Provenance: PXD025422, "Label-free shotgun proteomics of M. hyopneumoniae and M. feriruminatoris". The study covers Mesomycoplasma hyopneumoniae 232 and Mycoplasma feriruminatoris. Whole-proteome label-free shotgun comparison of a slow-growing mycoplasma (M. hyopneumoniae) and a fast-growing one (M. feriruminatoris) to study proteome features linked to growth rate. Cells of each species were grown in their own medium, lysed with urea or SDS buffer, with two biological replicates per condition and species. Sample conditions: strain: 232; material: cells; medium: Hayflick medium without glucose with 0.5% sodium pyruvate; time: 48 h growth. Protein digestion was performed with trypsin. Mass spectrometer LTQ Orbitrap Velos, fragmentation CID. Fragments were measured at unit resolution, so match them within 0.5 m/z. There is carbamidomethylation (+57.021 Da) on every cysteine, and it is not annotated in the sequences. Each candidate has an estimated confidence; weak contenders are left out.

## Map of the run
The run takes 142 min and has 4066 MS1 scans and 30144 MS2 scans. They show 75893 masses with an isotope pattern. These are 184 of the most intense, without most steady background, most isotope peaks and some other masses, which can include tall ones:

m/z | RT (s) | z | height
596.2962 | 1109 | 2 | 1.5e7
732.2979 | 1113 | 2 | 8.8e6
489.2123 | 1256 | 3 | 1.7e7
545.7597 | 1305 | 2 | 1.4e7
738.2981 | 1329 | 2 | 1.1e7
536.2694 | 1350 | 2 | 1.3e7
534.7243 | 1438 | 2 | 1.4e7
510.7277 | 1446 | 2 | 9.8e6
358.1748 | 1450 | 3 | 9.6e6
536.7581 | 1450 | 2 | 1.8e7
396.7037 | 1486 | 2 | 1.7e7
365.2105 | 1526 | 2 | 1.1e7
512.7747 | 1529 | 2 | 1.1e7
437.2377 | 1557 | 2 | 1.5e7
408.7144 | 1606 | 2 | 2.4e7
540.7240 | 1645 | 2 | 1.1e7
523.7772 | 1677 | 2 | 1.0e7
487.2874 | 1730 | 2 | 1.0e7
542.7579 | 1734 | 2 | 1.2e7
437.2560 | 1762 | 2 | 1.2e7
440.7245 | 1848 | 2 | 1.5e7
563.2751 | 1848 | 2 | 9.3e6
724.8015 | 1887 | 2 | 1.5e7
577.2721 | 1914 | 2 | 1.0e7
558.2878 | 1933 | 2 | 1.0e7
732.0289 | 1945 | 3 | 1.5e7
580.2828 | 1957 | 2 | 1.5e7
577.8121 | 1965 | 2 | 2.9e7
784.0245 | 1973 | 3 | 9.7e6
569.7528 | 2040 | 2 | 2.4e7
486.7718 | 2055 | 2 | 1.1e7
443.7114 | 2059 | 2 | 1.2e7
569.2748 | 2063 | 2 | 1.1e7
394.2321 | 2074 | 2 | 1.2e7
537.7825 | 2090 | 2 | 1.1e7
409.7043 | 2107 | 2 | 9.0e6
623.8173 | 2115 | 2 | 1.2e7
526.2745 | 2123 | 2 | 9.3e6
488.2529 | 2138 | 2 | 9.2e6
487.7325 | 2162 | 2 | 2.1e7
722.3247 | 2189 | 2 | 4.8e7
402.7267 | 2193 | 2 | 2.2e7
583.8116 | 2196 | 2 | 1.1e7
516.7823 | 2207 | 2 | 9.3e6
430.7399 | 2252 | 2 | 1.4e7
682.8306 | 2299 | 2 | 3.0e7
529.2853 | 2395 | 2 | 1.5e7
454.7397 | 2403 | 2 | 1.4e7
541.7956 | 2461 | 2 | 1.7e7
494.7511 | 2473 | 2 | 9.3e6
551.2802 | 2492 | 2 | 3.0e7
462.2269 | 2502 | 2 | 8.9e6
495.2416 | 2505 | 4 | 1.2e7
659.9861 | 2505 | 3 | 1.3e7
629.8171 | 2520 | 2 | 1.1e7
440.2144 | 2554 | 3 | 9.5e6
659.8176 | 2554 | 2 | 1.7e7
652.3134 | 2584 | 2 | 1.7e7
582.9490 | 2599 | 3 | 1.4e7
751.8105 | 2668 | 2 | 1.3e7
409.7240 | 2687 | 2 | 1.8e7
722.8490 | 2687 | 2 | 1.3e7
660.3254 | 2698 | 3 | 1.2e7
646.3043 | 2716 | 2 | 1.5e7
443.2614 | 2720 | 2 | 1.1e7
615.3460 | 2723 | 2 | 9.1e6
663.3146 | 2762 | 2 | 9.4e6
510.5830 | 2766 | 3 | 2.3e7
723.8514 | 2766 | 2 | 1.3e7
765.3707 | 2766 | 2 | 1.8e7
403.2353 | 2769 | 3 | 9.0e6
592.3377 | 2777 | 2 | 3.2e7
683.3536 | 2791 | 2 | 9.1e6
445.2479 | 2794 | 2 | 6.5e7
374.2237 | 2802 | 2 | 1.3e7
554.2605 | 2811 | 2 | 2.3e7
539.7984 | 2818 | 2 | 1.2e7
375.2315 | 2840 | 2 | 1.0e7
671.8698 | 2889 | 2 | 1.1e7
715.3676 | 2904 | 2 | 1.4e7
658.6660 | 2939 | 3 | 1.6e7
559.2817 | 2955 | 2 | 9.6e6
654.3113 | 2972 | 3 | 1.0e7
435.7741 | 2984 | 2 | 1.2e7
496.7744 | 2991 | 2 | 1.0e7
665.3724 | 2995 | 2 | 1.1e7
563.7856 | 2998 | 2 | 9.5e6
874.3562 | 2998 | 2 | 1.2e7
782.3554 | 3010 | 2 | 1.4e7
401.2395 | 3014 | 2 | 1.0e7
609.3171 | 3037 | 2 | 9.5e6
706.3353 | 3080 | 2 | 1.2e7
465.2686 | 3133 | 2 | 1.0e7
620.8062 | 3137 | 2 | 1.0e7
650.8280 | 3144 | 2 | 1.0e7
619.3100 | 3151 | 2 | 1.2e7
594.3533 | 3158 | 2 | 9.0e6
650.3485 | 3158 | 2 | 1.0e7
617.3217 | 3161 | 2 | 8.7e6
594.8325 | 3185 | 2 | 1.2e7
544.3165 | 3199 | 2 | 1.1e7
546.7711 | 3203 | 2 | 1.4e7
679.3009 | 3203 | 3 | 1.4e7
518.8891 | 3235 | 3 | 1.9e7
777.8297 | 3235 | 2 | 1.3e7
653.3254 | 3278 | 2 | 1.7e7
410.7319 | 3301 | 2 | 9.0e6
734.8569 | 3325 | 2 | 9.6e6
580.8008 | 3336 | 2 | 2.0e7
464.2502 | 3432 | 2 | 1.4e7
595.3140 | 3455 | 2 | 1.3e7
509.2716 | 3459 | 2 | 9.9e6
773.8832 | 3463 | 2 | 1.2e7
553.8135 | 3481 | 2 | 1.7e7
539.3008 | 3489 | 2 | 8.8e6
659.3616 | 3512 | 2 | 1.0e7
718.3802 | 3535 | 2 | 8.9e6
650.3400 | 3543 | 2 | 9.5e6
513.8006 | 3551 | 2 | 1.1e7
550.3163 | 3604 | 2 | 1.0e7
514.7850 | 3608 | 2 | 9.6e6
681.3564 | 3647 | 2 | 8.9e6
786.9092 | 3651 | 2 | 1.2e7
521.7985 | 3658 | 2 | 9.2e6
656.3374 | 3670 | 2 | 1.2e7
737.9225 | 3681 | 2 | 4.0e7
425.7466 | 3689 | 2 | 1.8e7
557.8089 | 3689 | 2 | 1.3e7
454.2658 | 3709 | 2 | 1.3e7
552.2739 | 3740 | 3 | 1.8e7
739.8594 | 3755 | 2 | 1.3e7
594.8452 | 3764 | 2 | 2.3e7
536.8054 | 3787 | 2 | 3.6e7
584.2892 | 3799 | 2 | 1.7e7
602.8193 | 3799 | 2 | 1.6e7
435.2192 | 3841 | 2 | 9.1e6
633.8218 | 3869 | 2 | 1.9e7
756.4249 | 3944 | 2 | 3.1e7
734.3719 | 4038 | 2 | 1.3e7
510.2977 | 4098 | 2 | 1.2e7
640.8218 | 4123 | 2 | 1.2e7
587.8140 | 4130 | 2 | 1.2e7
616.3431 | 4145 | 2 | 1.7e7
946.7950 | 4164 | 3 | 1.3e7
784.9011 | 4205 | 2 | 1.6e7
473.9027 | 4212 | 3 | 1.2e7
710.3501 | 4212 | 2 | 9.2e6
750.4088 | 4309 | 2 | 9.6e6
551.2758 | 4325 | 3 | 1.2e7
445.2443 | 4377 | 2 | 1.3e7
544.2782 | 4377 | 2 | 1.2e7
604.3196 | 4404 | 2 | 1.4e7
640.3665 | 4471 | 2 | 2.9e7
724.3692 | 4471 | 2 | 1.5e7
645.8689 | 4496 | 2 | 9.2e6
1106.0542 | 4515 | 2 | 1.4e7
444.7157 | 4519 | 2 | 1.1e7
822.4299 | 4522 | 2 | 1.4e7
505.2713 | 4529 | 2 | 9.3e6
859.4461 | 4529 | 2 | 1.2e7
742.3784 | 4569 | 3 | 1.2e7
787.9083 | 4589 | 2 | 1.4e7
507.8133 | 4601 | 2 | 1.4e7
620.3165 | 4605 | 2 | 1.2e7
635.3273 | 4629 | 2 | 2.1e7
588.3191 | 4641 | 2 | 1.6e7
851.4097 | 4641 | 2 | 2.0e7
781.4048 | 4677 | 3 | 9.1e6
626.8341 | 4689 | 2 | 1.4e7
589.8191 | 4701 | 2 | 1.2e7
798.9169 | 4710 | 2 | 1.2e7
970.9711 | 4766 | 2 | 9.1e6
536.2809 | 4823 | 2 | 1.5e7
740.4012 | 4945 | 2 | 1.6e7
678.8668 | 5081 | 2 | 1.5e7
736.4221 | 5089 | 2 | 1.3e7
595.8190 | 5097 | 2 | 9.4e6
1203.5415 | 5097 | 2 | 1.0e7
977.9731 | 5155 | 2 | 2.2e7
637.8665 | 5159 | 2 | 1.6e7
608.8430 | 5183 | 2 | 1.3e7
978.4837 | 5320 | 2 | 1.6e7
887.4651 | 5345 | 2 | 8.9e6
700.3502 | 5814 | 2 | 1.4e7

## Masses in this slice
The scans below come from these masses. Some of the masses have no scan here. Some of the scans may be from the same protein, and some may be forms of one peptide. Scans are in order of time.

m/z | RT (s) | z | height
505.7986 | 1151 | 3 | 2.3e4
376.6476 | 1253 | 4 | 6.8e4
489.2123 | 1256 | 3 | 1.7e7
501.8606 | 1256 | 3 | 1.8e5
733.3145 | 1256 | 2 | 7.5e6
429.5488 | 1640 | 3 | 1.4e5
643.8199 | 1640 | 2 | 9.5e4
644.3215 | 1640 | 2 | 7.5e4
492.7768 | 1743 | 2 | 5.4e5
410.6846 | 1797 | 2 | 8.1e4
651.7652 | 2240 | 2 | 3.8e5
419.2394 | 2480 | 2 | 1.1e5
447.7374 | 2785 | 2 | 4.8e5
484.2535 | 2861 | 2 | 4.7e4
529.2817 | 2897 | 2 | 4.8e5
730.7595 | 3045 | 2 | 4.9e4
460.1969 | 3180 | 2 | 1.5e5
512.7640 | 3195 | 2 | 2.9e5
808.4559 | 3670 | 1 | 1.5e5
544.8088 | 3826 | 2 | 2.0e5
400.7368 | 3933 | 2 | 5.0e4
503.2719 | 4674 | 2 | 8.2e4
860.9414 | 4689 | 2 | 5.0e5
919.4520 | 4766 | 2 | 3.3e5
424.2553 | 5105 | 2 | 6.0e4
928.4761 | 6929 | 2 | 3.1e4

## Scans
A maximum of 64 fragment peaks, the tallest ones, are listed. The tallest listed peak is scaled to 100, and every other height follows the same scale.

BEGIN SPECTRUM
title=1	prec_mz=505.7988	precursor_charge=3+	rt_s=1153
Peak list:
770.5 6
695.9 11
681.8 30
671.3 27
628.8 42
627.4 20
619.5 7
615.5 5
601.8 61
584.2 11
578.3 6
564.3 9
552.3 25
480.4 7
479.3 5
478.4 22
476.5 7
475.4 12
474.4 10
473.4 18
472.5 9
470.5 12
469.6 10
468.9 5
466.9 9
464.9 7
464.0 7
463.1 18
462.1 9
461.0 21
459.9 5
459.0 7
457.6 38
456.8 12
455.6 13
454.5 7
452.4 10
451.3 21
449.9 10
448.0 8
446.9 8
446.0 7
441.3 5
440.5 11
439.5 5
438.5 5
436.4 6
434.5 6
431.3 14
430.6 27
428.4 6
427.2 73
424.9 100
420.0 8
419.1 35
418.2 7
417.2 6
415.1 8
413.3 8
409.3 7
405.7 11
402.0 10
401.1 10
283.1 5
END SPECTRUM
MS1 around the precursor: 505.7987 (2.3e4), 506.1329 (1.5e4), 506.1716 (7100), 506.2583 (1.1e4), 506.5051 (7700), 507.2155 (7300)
Sequence: none found

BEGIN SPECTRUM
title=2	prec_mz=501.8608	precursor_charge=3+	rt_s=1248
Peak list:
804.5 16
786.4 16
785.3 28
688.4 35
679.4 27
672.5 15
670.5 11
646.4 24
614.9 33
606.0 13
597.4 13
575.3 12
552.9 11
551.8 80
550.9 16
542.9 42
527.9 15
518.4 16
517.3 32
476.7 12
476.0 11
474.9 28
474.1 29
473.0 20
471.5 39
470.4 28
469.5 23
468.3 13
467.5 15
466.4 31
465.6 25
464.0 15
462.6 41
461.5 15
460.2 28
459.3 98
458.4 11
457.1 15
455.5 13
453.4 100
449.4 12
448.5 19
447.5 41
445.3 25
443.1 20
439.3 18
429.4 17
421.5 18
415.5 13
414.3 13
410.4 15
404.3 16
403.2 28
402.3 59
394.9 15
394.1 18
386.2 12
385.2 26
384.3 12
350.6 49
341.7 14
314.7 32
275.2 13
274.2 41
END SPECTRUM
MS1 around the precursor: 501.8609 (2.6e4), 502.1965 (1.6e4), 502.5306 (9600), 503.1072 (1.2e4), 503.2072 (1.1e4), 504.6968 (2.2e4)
Sequence: CDSSPDSAEDVRK with a calcium ion in place of two protons (+37.947 Da) (unlocalised)
Assignment confidence: 90%
Alternatives: none
Labelled peaks: 350.6: b(6)^2 | 385.2: y(3)-NH3 or b(7)-H2O^2 | 402.3: y(3) | 517.3: y(4) | 542.9: b(10)-H2O^2 | 551.8: b(10)^2 | 646.4: y(5) | 672.5: y(12)^2 | 679.4: b(12)^2 | 804.5: y(7)

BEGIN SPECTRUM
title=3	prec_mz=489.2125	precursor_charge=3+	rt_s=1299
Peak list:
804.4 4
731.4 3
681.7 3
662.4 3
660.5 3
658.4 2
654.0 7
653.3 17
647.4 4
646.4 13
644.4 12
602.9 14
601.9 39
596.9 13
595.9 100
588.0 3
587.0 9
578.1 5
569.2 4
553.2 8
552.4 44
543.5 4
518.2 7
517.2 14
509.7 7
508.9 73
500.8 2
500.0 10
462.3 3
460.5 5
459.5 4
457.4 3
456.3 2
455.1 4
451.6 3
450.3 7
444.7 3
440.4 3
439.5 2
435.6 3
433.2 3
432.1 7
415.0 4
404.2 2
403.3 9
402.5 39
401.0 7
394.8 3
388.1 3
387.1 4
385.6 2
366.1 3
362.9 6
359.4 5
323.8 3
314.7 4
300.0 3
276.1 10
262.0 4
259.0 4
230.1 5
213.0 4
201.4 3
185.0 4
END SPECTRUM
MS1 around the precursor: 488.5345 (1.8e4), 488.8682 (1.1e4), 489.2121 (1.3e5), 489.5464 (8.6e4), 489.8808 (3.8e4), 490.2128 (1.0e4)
Relative to scan 2, the neutral mass is about 37.94 Da lighter. Shared peaks include scan 2's y(3), y(4), y(5) and y(7). Shifted by that mass, divided by the ion's charge: scan 2's y(12)^2 to 653.3.
Sequence: CDSSPDSAEDVRK
Assignment confidence: 99%
Alternatives: none
Labelled peaks: 276.1: b(2) | 402.5: y(3) | 403.3: y(3) iso1 | 500.0: y(9)-H2O^2 | 508.9: y(9)^2 | 517.2: y(4) | 518.2: y(4) iso1 | 552.4: y(10)^2 | 587.0: y(11)-H2O^2 | 595.9: y(11)^2 | 644.4: y(12)-H2O^2 or b(6)-H2O | 646.4: y(5) | 647.4: y(5) iso1 | 653.3: y(12)^2 | 662.4: b(6) | 804.4: y(7)

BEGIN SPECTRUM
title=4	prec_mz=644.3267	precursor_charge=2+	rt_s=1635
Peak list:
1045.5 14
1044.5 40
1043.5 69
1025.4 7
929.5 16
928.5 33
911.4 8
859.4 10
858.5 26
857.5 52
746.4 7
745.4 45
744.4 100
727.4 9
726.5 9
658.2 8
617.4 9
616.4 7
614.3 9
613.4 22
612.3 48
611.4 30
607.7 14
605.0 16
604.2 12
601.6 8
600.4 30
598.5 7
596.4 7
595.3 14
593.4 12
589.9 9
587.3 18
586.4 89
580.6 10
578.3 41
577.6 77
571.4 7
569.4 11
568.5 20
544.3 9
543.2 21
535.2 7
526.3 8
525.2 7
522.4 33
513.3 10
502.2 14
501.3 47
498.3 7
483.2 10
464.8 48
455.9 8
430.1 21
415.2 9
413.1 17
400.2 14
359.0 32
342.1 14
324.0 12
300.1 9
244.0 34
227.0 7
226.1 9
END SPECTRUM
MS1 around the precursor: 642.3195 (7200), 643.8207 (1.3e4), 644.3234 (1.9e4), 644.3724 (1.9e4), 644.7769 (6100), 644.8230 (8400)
Sequence: DQDALDQTRPK as its M+1 isotope
Assignment confidence: 90%
Alternatives: none
From: Ribosomal RNA small subunit methyltransferase H (rsmH, Q600P9, Mesomycoplasma hyopneumoniae)
Labelled peaks: 226.1: b(2)-H2O or y(2)-H2O | 244.0: b(2) or y(2) | 342.1: b(3)-NH3 | 359.0: b(3) | 400.2: y(3) | 413.1: b(4)-NH3 | 430.1: b(4) | 464.8: y(8)^2 | 483.2: y(4)-H2O | 501.3: y(4) | 502.2: y(4) iso1 | 522.4: y(9)^2 or b(9)^2 | 525.2: b(5)-H2O | 526.3: b(5)-NH3 | 543.2: b(5) | 544.3: b(5) iso1 | 586.4: y(10)^2 | 658.2: b(6) | 744.4: y(6) | 745.4: y(6) iso1 | 857.5: y(7) | 858.5: y(7) iso1 | 911.4: y(8)-NH3 | 928.5: y(8) | 929.5: y(8) iso1 | 1043.5: y(9) | 1044.5: y(9) iso1

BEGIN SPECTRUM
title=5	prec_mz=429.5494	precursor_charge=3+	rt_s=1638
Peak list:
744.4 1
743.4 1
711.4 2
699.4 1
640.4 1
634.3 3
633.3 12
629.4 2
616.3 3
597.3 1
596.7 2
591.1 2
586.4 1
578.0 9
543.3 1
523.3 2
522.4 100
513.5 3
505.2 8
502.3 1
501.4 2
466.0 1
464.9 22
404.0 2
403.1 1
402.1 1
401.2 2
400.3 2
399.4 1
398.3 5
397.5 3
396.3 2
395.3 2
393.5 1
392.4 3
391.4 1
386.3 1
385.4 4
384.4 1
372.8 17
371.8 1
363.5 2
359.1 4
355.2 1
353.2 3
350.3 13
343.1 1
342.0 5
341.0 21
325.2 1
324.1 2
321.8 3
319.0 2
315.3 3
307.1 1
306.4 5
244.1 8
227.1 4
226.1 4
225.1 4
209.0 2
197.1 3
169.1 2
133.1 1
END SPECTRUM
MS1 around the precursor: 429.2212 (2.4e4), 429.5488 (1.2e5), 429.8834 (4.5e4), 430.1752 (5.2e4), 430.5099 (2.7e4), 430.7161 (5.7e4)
Sequence: DQDALDQTRPK
Assignment confidence: 99%
Alternatives: none
From: Ribosomal RNA small subunit methyltransferase H (rsmH, Q600P9, Mesomycoplasma hyopneumoniae)
Labelled peaks: 244.1: y(2) or b(2) | 315.3: y(5)^2 | 341.0: b(3)-H2O | 359.1: b(3) | 372.8: y(6)^2 | 400.3: y(3) | 464.9: y(8)^2 | 501.4: y(4) | 522.4: y(9)^2 or b(9)^2

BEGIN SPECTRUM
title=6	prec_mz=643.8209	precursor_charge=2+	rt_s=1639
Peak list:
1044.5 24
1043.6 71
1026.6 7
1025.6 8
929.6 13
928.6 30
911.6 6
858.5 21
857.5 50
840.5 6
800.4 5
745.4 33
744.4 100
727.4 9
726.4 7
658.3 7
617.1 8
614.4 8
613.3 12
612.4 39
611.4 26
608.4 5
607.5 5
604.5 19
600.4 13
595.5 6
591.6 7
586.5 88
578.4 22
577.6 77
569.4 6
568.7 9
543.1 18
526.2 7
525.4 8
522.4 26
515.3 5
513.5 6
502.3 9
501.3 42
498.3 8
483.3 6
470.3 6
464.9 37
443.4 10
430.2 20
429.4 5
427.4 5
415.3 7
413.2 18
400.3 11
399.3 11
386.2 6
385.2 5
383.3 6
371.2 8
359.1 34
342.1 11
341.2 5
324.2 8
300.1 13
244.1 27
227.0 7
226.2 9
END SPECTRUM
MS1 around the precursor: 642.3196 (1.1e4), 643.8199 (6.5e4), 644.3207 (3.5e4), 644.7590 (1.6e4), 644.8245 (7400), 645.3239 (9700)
The same neutral mass as scan 5, at another charge and at about the same time. The peaks in common include that scan's b(3), y(3), y(4) and y(8)^2.
Sequence: DQDALDQTRPK
Assignment confidence: 99%
Alternatives: none
From: Ribosomal RNA small subunit methyltransferase H (rsmH, Q600P9, Mesomycoplasma hyopneumoniae)
Labelled peaks: 226.2: y(2)-H2O or b(2)-H2O | 244.1: b(2) or y(2) | 341.2: b(3)-H2O | 342.1: b(3)-NH3 | 359.1: b(3) | 383.3: y(3)-NH3 | 400.3: y(3) | 413.2: b(4)-NH3 | 429.4: y(7)^2 | 430.2: b(4) | 464.9: y(8)^2 | 483.3: y(4)-H2O | 501.3: y(4) | 502.3: y(4) iso1 | 515.3: a(5) | 522.4: y(9)^2 or b(9)^2 | 543.1: b(5) | 586.5: y(10)^2 | 611.4: y(5)-H2O | 612.4: y(5)-NH3 | 613.3: y(5)-NH3 iso1 | 658.3: b(6) | 726.4: y(6)-H2O | 727.4: y(6)-NH3 | 744.4: y(6) | 745.4: y(6) iso1 | 840.5: y(7)-NH3 | 857.5: y(7) | 858.5: y(7) iso1 | 911.6: y(8)-NH3 | 928.6: y(8) | 929.6: y(8) iso1 | 1043.6: y(9) | 1044.5: y(9) iso1

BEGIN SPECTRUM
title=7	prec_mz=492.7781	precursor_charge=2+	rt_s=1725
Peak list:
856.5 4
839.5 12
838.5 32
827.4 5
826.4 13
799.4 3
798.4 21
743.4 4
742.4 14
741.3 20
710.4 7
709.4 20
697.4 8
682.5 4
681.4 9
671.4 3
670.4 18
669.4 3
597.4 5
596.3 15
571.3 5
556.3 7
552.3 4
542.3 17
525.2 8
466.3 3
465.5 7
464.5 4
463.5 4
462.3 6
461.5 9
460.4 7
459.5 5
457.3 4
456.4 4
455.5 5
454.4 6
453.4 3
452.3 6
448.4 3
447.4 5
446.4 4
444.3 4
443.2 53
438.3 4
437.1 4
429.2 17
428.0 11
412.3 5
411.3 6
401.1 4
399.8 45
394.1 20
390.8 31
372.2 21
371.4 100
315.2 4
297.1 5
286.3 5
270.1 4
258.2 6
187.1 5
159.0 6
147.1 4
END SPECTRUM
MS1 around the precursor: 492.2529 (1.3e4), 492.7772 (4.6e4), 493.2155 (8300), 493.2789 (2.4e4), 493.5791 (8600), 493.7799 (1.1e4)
Sequence: SVQNLPQAK
Assignment confidence: 85%
Alternatives: none
From: Uncharacterized protein (mhp024, Q602C6, Mesomycoplasma hyopneumoniae)
Labelled peaks: 147.1: y(1) | 159.0: a(2) | 187.1: b(2) | 297.1: b(3)-H2O | 315.2: b(3) | 399.8: y(7)^2 | 411.3: b(4)-H2O | 429.2: b(4) | 443.2: y(4) | 444.3: y(4) iso1 | 525.2: b(5)-NH3 | 542.3: b(5) | 556.3: y(5) | 670.4: y(6) | 671.4: y(6) iso1 | 798.4: y(7) | 799.4: y(7) iso1 | 838.5: b(8) | 839.5: b(8) iso1

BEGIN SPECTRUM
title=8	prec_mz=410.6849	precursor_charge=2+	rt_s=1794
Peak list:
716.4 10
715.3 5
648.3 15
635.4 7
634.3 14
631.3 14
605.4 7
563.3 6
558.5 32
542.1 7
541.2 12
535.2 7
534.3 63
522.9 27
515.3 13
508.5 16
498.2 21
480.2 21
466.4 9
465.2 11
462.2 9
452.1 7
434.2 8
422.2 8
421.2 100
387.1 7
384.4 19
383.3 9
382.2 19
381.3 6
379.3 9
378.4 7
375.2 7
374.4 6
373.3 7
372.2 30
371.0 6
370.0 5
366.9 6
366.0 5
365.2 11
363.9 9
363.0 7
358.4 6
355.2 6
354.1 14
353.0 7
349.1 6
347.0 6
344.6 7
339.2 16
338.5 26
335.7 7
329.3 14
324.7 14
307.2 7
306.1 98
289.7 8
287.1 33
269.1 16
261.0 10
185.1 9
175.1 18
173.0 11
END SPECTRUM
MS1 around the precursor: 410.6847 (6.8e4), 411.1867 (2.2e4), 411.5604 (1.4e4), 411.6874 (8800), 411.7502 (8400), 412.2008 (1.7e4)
Sequence: DGNLDMR
Assignment confidence: 99%
Alternatives: none
From: Ribosomal RNA small subunit methyltransferase H (rsmH, Q600P9, Mesomycoplasma hyopneumoniae)
Labelled peaks: 173.0: b(2) | 175.1: y(1) | 269.1: b(3)-H2O | 287.1: b(3) | 306.1: y(2) | 324.7: y(5)^2 | 382.2: b(4)-H2O | 421.2: y(3) | 422.2: y(3) iso1 | 498.2: b(5)-NH3 | 515.3: b(5) | 534.3: y(4) | 535.2: y(4) iso1 | 631.3: y(5)-NH3 | 648.3: y(5)

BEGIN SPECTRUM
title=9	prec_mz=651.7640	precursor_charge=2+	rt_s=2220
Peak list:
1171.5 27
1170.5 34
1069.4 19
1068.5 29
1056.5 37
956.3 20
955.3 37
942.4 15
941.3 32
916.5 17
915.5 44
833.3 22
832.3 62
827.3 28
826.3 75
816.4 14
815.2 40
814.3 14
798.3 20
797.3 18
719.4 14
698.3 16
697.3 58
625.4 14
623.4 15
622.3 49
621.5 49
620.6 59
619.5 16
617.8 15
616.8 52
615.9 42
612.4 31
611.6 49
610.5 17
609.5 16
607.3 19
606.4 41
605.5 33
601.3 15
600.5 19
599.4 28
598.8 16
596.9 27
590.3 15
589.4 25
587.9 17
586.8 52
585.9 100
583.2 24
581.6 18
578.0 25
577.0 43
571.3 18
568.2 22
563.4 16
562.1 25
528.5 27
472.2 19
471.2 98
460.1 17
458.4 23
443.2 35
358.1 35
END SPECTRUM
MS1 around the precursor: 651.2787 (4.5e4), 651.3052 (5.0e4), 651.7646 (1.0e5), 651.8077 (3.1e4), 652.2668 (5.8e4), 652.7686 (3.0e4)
Sequence: YGHLPEEDDNN
Assignment confidence: 95%
Alternatives: none
From: Uncharacterized protein (mhp024, Q602C6, Mesomycoplasma hyopneumoniae)
Labelled peaks: 358.1: b(3) | 443.2: a(4) | 460.1: y(4)-NH3 | 471.2: b(4) | 472.2: b(4) iso1 | 568.2: b(5) | 585.9: b(10)^2 | 697.3: b(6) | 698.3: b(6) iso1 | 826.3: b(7) | 827.3: b(7) iso1 | 832.3: y(7) | 833.3: y(7) iso1 | 941.3: b(8) | 942.4: b(8) iso1 | 1056.5: b(9) | 1170.5: b(10) | 1171.5: b(10) iso1

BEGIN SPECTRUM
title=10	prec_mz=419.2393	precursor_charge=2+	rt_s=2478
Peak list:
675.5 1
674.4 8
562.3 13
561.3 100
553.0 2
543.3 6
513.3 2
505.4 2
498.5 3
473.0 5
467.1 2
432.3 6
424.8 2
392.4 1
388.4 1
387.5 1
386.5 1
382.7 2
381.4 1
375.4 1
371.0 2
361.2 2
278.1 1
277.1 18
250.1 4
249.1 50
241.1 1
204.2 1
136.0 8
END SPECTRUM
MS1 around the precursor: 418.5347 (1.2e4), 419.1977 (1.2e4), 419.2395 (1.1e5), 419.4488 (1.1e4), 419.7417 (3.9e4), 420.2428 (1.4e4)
Sequence: YIEATLK
Assignment confidence: 99%
Alternatives: none
From: Uncharacterized protein (mhp024, Q602C6, Mesomycoplasma hyopneumoniae)
Labelled peaks: 249.1: a(2) | 277.1: b(2) | 361.2: y(3) | 432.3: y(4) | 543.3: y(5)-H2O | 561.3: y(5) | 562.3: y(5) iso1 | 674.4: y(6) | 675.5: y(6) iso1

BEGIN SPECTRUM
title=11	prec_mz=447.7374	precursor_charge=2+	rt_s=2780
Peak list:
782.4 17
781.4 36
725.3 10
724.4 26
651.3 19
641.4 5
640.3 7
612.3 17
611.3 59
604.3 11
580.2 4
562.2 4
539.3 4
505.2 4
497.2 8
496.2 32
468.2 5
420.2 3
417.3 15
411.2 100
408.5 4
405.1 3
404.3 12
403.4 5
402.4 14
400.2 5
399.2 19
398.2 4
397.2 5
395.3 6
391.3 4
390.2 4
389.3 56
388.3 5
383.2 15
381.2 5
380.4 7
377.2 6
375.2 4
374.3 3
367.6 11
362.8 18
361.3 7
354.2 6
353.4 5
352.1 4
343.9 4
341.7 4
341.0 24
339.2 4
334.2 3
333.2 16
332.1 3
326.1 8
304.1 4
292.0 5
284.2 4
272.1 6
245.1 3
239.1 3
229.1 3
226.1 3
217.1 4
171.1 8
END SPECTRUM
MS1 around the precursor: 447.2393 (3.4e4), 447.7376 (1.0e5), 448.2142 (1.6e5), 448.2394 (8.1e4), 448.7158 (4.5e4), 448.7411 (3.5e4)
Sequence: IGIDYGTR
Assignment confidence: 99%
Alternatives: none
From: Uncharacterized protein (mhp024, Q602C6, Mesomycoplasma hyopneumoniae)
Labelled peaks: 171.1: b(2) | 284.2: b(3) | 333.2: y(3) | 362.8: y(6)^2 | 399.2: b(4) | 400.2: b(4) iso1 | 496.2: y(4) | 497.2: y(4) iso1 | 562.2: b(5) | 611.3: y(5) | 612.3: y(5) iso1 | 724.4: y(6) | 725.3: y(6) iso1 | 781.4: y(7) | 782.4: y(7) iso1

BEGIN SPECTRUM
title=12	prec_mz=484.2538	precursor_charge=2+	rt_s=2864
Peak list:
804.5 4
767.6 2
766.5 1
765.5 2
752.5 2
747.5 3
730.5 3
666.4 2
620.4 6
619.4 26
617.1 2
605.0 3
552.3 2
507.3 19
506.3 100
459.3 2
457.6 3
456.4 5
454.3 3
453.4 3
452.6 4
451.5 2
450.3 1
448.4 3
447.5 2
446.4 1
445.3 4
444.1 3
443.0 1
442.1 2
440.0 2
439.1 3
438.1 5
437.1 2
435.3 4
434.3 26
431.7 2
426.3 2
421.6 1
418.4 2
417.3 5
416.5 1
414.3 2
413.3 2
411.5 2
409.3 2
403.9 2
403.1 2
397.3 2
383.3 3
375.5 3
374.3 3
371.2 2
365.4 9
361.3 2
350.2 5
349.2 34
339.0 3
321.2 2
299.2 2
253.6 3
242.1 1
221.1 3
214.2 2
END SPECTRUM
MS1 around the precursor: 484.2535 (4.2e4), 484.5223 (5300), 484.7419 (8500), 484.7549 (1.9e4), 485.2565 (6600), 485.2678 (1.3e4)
Sequence: YGQIPYAR
Assignment confidence: 80%
Alternatives: none
From: Ribosomal RNA small subunit methyltransferase H (rsmH, Q600P9, Mesomycoplasma hyopneumoniae), if the peptide is right
Labelled peaks: 221.1: b(2) | 349.2: b(3) | 350.2: b(3) iso1 | 409.3: y(3) | 434.3: a(4) | 445.3: b(4)-NH3 | 446.4: b(4)-NH3 iso1 | 506.3: y(4) | 507.3: y(4) iso1 | 619.4: y(5) | 620.4: y(5) iso1 | 730.5: y(6)-NH3 | 747.5: y(6) | 804.5: y(7)

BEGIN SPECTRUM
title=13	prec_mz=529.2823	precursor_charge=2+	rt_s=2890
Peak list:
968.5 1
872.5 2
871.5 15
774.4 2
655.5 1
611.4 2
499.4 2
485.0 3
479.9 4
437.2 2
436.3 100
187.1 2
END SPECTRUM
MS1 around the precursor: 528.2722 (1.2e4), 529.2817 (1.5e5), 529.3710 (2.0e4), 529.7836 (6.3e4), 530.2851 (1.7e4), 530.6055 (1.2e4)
Sequence: VSPYYITSK
Assignment confidence: 99%
Alternatives: none
From: Uncharacterized protein (mhp024, Q602C6, Mesomycoplasma hyopneumoniae)
Labelled peaks: 187.1: b(2) | 436.3: y(7)^2 | 479.9: y(8)^2 | 611.4: y(5) | 871.5: y(7) | 872.5: y(7) iso1

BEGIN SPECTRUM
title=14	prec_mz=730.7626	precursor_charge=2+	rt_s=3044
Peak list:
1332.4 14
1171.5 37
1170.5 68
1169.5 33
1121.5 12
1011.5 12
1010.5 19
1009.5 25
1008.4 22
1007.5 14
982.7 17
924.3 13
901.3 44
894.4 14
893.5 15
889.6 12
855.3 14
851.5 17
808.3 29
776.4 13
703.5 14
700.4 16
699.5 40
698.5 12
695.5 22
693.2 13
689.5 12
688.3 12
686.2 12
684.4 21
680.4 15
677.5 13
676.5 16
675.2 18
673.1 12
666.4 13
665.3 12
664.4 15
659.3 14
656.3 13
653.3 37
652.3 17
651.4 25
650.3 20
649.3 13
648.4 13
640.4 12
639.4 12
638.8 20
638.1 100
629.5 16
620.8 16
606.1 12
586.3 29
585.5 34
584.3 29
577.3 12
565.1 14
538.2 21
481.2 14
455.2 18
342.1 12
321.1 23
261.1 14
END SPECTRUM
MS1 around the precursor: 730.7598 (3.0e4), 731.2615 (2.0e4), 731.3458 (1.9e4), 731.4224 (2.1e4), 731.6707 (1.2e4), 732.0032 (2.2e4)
Sequence: no peptide assigned

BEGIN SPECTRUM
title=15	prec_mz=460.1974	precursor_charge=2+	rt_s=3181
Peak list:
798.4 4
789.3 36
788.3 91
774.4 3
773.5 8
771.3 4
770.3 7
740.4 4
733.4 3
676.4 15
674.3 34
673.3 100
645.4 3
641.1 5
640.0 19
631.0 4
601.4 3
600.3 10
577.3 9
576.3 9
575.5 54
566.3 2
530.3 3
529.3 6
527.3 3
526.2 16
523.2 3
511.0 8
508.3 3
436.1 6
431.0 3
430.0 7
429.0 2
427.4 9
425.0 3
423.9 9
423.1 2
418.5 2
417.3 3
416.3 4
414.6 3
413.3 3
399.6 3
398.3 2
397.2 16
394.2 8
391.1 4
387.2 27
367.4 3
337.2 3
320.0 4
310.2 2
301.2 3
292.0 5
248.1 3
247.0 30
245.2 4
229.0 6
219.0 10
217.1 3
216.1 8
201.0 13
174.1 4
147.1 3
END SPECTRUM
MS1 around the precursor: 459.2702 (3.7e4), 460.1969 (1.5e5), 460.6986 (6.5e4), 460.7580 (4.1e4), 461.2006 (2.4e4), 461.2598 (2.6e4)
Sequence: MDFESYK
Assignment confidence: 99%
Alternatives: none
From: Uncharacterized protein (mhp071, Q601Y0, Mesomycoplasma hyopneumoniae)
Labelled peaks: 147.1: y(1) | 219.0: a(2) | 229.0: b(2)-H2O | 247.0: b(2) | 310.2: y(2) | 394.2: b(3) | 397.2: y(3) | 398.3: y(3) iso1 | 508.3: y(4)-H2O | 523.2: b(4) | 526.2: y(4) | 527.3: y(4) iso1 | 673.3: y(5) | 674.3: y(5) iso1 | 770.3: y(6)-H2O | 788.3: y(6) | 789.3: y(6) iso1

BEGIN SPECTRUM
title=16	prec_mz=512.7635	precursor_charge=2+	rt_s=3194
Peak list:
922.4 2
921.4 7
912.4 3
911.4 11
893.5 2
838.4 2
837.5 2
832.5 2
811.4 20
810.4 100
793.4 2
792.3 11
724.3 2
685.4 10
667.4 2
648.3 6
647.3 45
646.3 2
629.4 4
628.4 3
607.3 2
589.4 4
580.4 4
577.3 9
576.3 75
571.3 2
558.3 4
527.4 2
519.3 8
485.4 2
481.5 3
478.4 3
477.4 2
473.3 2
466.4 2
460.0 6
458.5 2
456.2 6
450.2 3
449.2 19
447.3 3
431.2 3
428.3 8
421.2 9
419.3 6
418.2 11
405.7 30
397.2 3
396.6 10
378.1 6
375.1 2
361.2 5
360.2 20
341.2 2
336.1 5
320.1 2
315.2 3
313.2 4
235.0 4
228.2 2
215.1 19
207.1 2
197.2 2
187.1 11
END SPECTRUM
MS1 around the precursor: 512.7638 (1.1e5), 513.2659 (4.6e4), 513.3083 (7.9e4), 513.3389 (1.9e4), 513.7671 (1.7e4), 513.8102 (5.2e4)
Sequence: ITYAGTGWR
Assignment confidence: 99%
Alternatives: none
From: Uncharacterized protein (mhp024, Q602C6, Mesomycoplasma hyopneumoniae)
Labelled peaks: 187.1: a(2) | 197.2: b(2)-H2O | 215.1: b(2) | 360.2: b(3)-H2O | 378.1: b(3) | 405.7: y(7)^2 | 418.2: y(3) | 431.2: b(4)-H2O | 449.2: b(4) | 450.2: b(4) iso1 | 456.2: y(8)^2 | 519.3: y(4) | 558.3: y(5)-H2O | 576.3: y(5) | 577.3: y(5) iso1 | 589.4: b(6)-H2O | 607.3: b(6) | 629.4: y(6)-H2O | 646.3: b(7)-H2O | 647.3: y(6) | 648.3: y(6) iso1 | 792.3: y(7)-H2O | 810.4: y(7) | 811.4: y(7) iso1 | 893.5: y(8)-H2O | 911.4: y(8) | 912.4: y(8) iso1

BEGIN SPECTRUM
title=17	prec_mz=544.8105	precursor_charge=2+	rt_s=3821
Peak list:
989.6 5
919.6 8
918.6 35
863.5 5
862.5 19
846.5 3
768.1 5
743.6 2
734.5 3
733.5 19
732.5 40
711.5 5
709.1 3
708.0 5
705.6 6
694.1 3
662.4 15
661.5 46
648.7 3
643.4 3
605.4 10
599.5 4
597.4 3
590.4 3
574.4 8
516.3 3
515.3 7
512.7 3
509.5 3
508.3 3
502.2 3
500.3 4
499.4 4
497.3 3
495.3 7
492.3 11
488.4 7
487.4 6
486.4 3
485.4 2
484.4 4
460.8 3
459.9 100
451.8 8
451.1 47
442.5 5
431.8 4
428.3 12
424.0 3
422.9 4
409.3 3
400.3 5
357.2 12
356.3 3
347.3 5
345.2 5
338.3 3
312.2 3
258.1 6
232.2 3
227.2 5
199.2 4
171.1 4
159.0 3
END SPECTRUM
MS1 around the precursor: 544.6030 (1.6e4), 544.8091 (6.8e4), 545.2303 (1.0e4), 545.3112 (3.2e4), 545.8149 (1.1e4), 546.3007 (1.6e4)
Sequence: VAWASNLTVK
Assignment confidence: 99%
Alternatives: none
From: Uncharacterized protein (mhp024, Q602C6, Mesomycoplasma hyopneumoniae)
Labelled peaks: 171.1: b(2) | 347.3: y(3) | 357.2: b(3) | 400.3: a(4) | 428.3: b(4) | 459.9: y(8)^2 | 495.3: y(9)^2 | 497.3: b(5)-H2O | 515.3: b(5) | 574.4: y(5) | 643.4: y(6)-H2O | 661.5: y(6) | 662.4: y(6) iso1 | 732.5: y(7) | 733.5: y(7) iso1 | 918.6: y(8) | 919.6: y(8) iso1 | 989.6: y(9)

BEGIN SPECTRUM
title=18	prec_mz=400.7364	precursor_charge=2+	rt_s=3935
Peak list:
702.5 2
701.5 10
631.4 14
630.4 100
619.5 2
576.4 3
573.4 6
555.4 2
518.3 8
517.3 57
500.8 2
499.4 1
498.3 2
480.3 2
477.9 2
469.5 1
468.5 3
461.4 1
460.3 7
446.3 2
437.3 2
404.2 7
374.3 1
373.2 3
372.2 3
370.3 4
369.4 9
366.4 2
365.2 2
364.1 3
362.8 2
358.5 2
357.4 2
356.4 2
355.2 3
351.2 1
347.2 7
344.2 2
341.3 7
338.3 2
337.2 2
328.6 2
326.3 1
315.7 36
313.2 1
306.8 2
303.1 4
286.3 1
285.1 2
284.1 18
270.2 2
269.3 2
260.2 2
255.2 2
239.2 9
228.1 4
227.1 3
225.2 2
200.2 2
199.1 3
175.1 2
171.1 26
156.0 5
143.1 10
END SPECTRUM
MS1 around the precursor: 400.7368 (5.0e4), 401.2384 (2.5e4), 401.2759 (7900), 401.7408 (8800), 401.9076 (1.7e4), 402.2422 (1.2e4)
Sequence: VAIITFH
Assignment confidence: 99%
Alternatives: none
From: Ribosomal RNA small subunit methyltransferase H (rsmH, Q600P9, Mesomycoplasma hyopneumoniae)
Labelled peaks: 143.1: a(2) | 156.0: y(1) | 171.1: b(2) | 284.1: b(3) | 303.1: y(2) | 315.7: y(5)^2 | 404.2: y(3) | 517.3: y(4) | 518.3: y(4) iso1 | 630.4: y(5) | 631.4: y(5) iso1 | 701.5: y(6) | 702.5: y(6) iso1

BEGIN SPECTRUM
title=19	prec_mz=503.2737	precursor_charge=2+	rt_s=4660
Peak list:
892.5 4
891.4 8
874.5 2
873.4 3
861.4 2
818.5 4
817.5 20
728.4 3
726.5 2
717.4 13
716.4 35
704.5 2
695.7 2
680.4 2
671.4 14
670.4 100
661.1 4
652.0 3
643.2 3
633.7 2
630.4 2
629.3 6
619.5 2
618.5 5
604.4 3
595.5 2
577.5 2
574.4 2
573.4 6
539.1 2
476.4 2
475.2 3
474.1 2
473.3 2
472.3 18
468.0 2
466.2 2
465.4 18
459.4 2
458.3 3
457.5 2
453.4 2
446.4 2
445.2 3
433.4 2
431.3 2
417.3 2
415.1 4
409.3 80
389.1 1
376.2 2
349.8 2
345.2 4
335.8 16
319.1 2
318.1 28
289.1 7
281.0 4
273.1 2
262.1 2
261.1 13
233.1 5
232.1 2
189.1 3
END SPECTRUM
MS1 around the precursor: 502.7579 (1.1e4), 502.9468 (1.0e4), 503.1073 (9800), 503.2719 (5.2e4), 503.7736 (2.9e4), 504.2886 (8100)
Sequence: TSFPDILGR
Assignment confidence: 99%
Alternatives: none
From: Uncharacterized protein (mhp024, Q602C6, Mesomycoplasma hyopneumoniae)
Labelled peaks: 189.1: b(2) | 232.1: y(2) | 318.1: b(3)-H2O | 335.8: y(6)^2 | 345.2: y(3) | 409.3: y(7)^2 | 458.3: y(4) | 573.4: y(5) | 574.4: y(5) iso1 | 643.2: b(6)-H2O | 670.4: y(6) | 671.4: y(6) iso1 | 817.5: y(7) | 818.5: y(7) iso1

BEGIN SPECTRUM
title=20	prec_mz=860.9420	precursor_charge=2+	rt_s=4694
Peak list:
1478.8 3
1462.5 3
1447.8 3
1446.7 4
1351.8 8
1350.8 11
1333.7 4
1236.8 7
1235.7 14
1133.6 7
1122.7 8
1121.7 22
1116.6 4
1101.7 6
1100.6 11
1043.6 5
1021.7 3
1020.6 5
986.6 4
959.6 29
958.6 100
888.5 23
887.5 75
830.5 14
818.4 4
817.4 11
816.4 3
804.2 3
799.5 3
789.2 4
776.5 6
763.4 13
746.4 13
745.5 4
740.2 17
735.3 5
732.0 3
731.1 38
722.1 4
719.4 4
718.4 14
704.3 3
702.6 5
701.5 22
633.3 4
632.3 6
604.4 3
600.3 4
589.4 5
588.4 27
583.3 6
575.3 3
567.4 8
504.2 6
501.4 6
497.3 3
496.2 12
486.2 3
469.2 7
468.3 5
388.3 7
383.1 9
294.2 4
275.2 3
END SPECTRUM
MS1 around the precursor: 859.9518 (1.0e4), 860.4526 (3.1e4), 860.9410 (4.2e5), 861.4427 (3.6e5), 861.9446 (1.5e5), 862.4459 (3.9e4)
Sequence: IEQDNYAGEISLLGAK
Assignment confidence: 99%
Alternatives: none
From: Uncharacterized protein (mhp024, Q602C6, Mesomycoplasma hyopneumoniae)
Labelled peaks: 275.2: y(3) | 388.3: y(4) | 468.3: b(4)-H2O | 469.2: b(4)-NH3 | 486.2: b(4) | 501.4: y(5) | 583.3: b(5)-NH3 | 588.4: y(6) | 589.4: y(6) iso1 | 600.3: b(5) | 701.5: y(7) | 702.6: y(7) iso1 | 731.1: y(14)-H2O^2 | 735.3: a(6) | 740.2: y(14)^2 | 745.5: b(6)-H2O | 746.4: b(6)-NH3 | 763.4: b(6) | 816.4: b(7)-H2O | 817.4: b(7)-NH3 | 818.4: b(7)-NH3 iso1 | 830.5: y(8) | 887.5: y(9) | 888.5: y(9) iso1 | 958.6: y(10) | 959.6: y(10) iso1 | 1020.6: b(9) | 1021.7: b(9) iso1 | 1116.6: b(10)-NH3 | 1121.7: y(11) | 1122.7: y(11) iso1 | 1133.6: b(10) | 1235.7: y(12) | 1236.8: y(12) iso1 | 1350.8: y(13) | 1351.8: y(13) iso1 | 1446.7: b(13) | 1447.8: b(13) iso1 | 1478.8: y(14)

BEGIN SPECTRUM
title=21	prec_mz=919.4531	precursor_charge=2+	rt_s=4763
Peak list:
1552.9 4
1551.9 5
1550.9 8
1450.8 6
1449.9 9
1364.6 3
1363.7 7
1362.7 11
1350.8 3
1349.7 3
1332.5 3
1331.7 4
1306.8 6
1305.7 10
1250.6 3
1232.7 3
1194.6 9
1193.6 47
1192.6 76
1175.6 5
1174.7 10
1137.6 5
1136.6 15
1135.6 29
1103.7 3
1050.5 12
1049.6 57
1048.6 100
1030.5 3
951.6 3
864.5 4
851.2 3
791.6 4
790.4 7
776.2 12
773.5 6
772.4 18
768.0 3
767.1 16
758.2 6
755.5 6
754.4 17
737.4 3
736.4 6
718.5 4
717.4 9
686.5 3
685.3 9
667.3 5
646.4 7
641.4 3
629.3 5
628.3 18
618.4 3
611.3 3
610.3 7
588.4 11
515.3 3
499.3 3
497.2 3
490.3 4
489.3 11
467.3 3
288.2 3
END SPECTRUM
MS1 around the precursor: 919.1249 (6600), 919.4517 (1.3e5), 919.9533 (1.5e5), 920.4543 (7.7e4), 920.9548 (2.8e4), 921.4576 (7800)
Sequence: TWTSGLGSPSFEVGGEVK
Assignment confidence: 99%
Alternatives: none
From: Uncharacterized protein (mhp024, Q602C6, Mesomycoplasma hyopneumoniae)
Labelled peaks: 288.2: b(2) | 489.3: y(5) | 490.3: y(5) iso1 | 515.3: b(5)-H2O | 588.4: y(6) | 618.4: a(6) | 628.3: b(6)-H2O | 646.4: b(6) | 685.3: b(7)-H2O | 686.5: b(7)-H2O iso1 | 717.4: y(7) | 718.5: y(7) iso1 | 767.1: y(16)-H2O^2 | 772.4: b(8)-H2O | 773.5: b(8)-H2O iso1 | 776.2: y(16)^2 | 790.4: b(8) | 791.6: b(8) iso1 | 864.5: y(8) | 951.6: y(9) | 1030.5: y(10)-H2O | 1048.6: y(10) | 1049.6: y(10) iso1 | 1103.7: b(11)-H2O | 1135.6: y(11) | 1136.6: y(11) iso1 | 1174.7: y(12)-H2O | 1192.6: y(12) | 1193.6: y(12) iso1 | 1232.7: b(12)-H2O | 1250.6: b(12) | 1305.7: y(13) | 1306.8: y(13) iso1 | 1331.7: b(13)-H2O | 1332.5: b(13)-H2O iso1 | 1349.7: b(13) | 1362.7: y(14) | 1363.7: y(14) iso1 | 1449.9: y(15) | 1450.8: y(15) iso1 | 1550.9: y(16) | 1551.9: y(16) iso1

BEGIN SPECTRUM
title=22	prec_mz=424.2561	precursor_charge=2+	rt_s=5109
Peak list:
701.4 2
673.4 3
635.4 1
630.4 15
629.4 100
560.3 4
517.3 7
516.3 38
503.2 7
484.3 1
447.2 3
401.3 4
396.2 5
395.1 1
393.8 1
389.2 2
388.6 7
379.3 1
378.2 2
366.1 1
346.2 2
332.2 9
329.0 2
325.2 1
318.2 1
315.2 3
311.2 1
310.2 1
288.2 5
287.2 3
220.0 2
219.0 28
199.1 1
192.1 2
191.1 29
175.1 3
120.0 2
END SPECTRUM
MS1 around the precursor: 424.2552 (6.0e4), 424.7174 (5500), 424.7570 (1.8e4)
Sequence: AFLDLIR
Assignment confidence: 99%
Alternatives: none
From: Ribosomal RNA small subunit methyltransferase H (rsmH, Q600P9, Mesomycoplasma hyopneumoniae)
Labelled peaks: 120.0: immonium F | 175.1: y(1) | 191.1: a(2) | 219.0: b(2) | 288.2: y(2) | 332.2: b(3) | 401.3: y(3) | 447.2: b(4) | 516.3: y(4) | 517.3: y(4) iso1 | 560.3: b(5) | 629.4: y(5) | 630.4: y(5) iso1 | 673.4: b(6)

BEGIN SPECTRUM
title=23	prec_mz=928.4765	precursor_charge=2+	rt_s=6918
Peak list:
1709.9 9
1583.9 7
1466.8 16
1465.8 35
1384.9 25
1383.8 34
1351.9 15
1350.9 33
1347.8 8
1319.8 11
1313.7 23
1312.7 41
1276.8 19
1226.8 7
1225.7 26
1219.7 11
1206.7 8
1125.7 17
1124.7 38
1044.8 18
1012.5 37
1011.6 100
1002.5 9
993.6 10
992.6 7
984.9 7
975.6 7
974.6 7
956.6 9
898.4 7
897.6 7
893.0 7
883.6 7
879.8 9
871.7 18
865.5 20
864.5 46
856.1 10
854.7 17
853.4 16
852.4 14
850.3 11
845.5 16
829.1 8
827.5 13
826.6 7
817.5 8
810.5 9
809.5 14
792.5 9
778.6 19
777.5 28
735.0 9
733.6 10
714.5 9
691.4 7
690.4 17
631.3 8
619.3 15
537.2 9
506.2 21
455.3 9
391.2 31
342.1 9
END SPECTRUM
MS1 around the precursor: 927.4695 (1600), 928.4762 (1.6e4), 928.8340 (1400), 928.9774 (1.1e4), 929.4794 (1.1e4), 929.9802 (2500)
Sequence: NASSIASTIFSSALDPFK
Assignment confidence: 99%
Alternatives: none
From: Uncharacterized protein (mhp024, Q602C6, Mesomycoplasma hyopneumoniae)
Labelled peaks: 342.1: b(4)-H2O | 391.2: y(3) | 455.3: b(5)-H2O | 506.2: y(4) or y(9)^2 | 619.3: y(5) | 631.3: b(7) | 690.4: y(6) | 691.4: y(6) iso1 | 714.5: b(8)-H2O | 777.5: y(7) | 792.5: y(15)^2 | 817.5: a(9) | 827.5: b(9)-H2O | 845.5: b(9) | 864.5: y(8) | 865.5: y(8) iso1 | 871.7: y(17)^2 | 974.6: b(10)-H2O | 992.6: b(10) | 993.6: y(9)-H2O | 1011.6: y(9) | 1012.5: y(9) iso1 | 1124.7: y(10) | 1125.7: y(10) iso1 | 1219.7: b(13)-H2O | 1225.7: y(11) | 1226.8: y(11) iso1 | 1312.7: y(12) | 1313.7: y(12) iso1 | 1350.9: b(14) | 1351.9: b(14) iso1 | 1383.8: y(13) | 1384.9: y(13) iso1 | 1465.8: b(15) | 1466.8: b(15) iso1 | 1583.9: y(15) | 1709.9: b(17)

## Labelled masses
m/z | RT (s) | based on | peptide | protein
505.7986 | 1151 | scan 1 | no label | -
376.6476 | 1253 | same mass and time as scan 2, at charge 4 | CDSSPDSAEDVRK, carrying a calcium ion in place of two protons (+37.947 Da) at an undetermined site | -
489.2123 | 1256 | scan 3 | CDSSPDSAEDVRK | -
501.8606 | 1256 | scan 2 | CDSSPDSAEDVRK and a calcium ion in place of two protons (+37.947 Da), position not fixed by the fragments | -
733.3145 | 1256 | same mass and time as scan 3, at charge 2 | CDSSPDSAEDVRK | -
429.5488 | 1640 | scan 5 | DQDALDQTRPK | rsmH
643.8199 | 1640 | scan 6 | DQDALDQTRPK | rsmH
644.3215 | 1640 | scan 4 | DQDALDQTRPK as its M+1 isotope | rsmH
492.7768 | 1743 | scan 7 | SVQNLPQAK | mhp024
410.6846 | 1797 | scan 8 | DGNLDMR | rsmH
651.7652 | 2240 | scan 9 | YGHLPEEDDNN | mhp024
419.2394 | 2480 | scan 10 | YIEATLK | mhp024
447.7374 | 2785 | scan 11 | IGIDYGTR | mhp024
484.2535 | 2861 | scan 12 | YGQIPYAR (uncertain) | rsmH, if the peptide is right
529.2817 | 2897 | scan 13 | VSPYYITSK | mhp024
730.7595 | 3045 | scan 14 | no label | -
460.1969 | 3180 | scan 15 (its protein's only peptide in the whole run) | MDFESYK | mhp071 (rests on one peptide)
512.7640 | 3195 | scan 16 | ITYAGTGWR | mhp024
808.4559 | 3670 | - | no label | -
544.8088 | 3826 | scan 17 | VAWASNLTVK | mhp024
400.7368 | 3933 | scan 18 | VAIITFH | rsmH
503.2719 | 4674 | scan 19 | TSFPDILGR | mhp024
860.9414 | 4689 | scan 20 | IEQDNYAGEISLLGAK | mhp024
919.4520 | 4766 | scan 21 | TWTSGLGSPSFEVGGEVK | mhp024
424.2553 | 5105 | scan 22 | AFLDLIR | rsmH
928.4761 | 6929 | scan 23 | NASSIASTIFSSALDPFK | mhp024

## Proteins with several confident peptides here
- Scans 4, 5, 6, 8, 18 and 22: 4 peptides of Ribosomal RNA small subunit methyltransferase H (rsmH, Q600P9, Mesomycoplasma hyopneumoniae). These scans cover residues 51-61, 117-123, 230-236 and 246-252 of its 296 residues. Scan 12 may belong here too.
- Scans 7, 9, 10, 11, 13, 16, 17, 19, 20, 21 and 23: 11 peptides of Uncharacterized protein (mhp024, Q602C6, Mesomycoplasma hyopneumoniae). These scans cover residues 51-68, 87-102, 116-125, 130-138, 141-165, 178-185, 192-209, 249-257 and 263-273 of its 273 residues.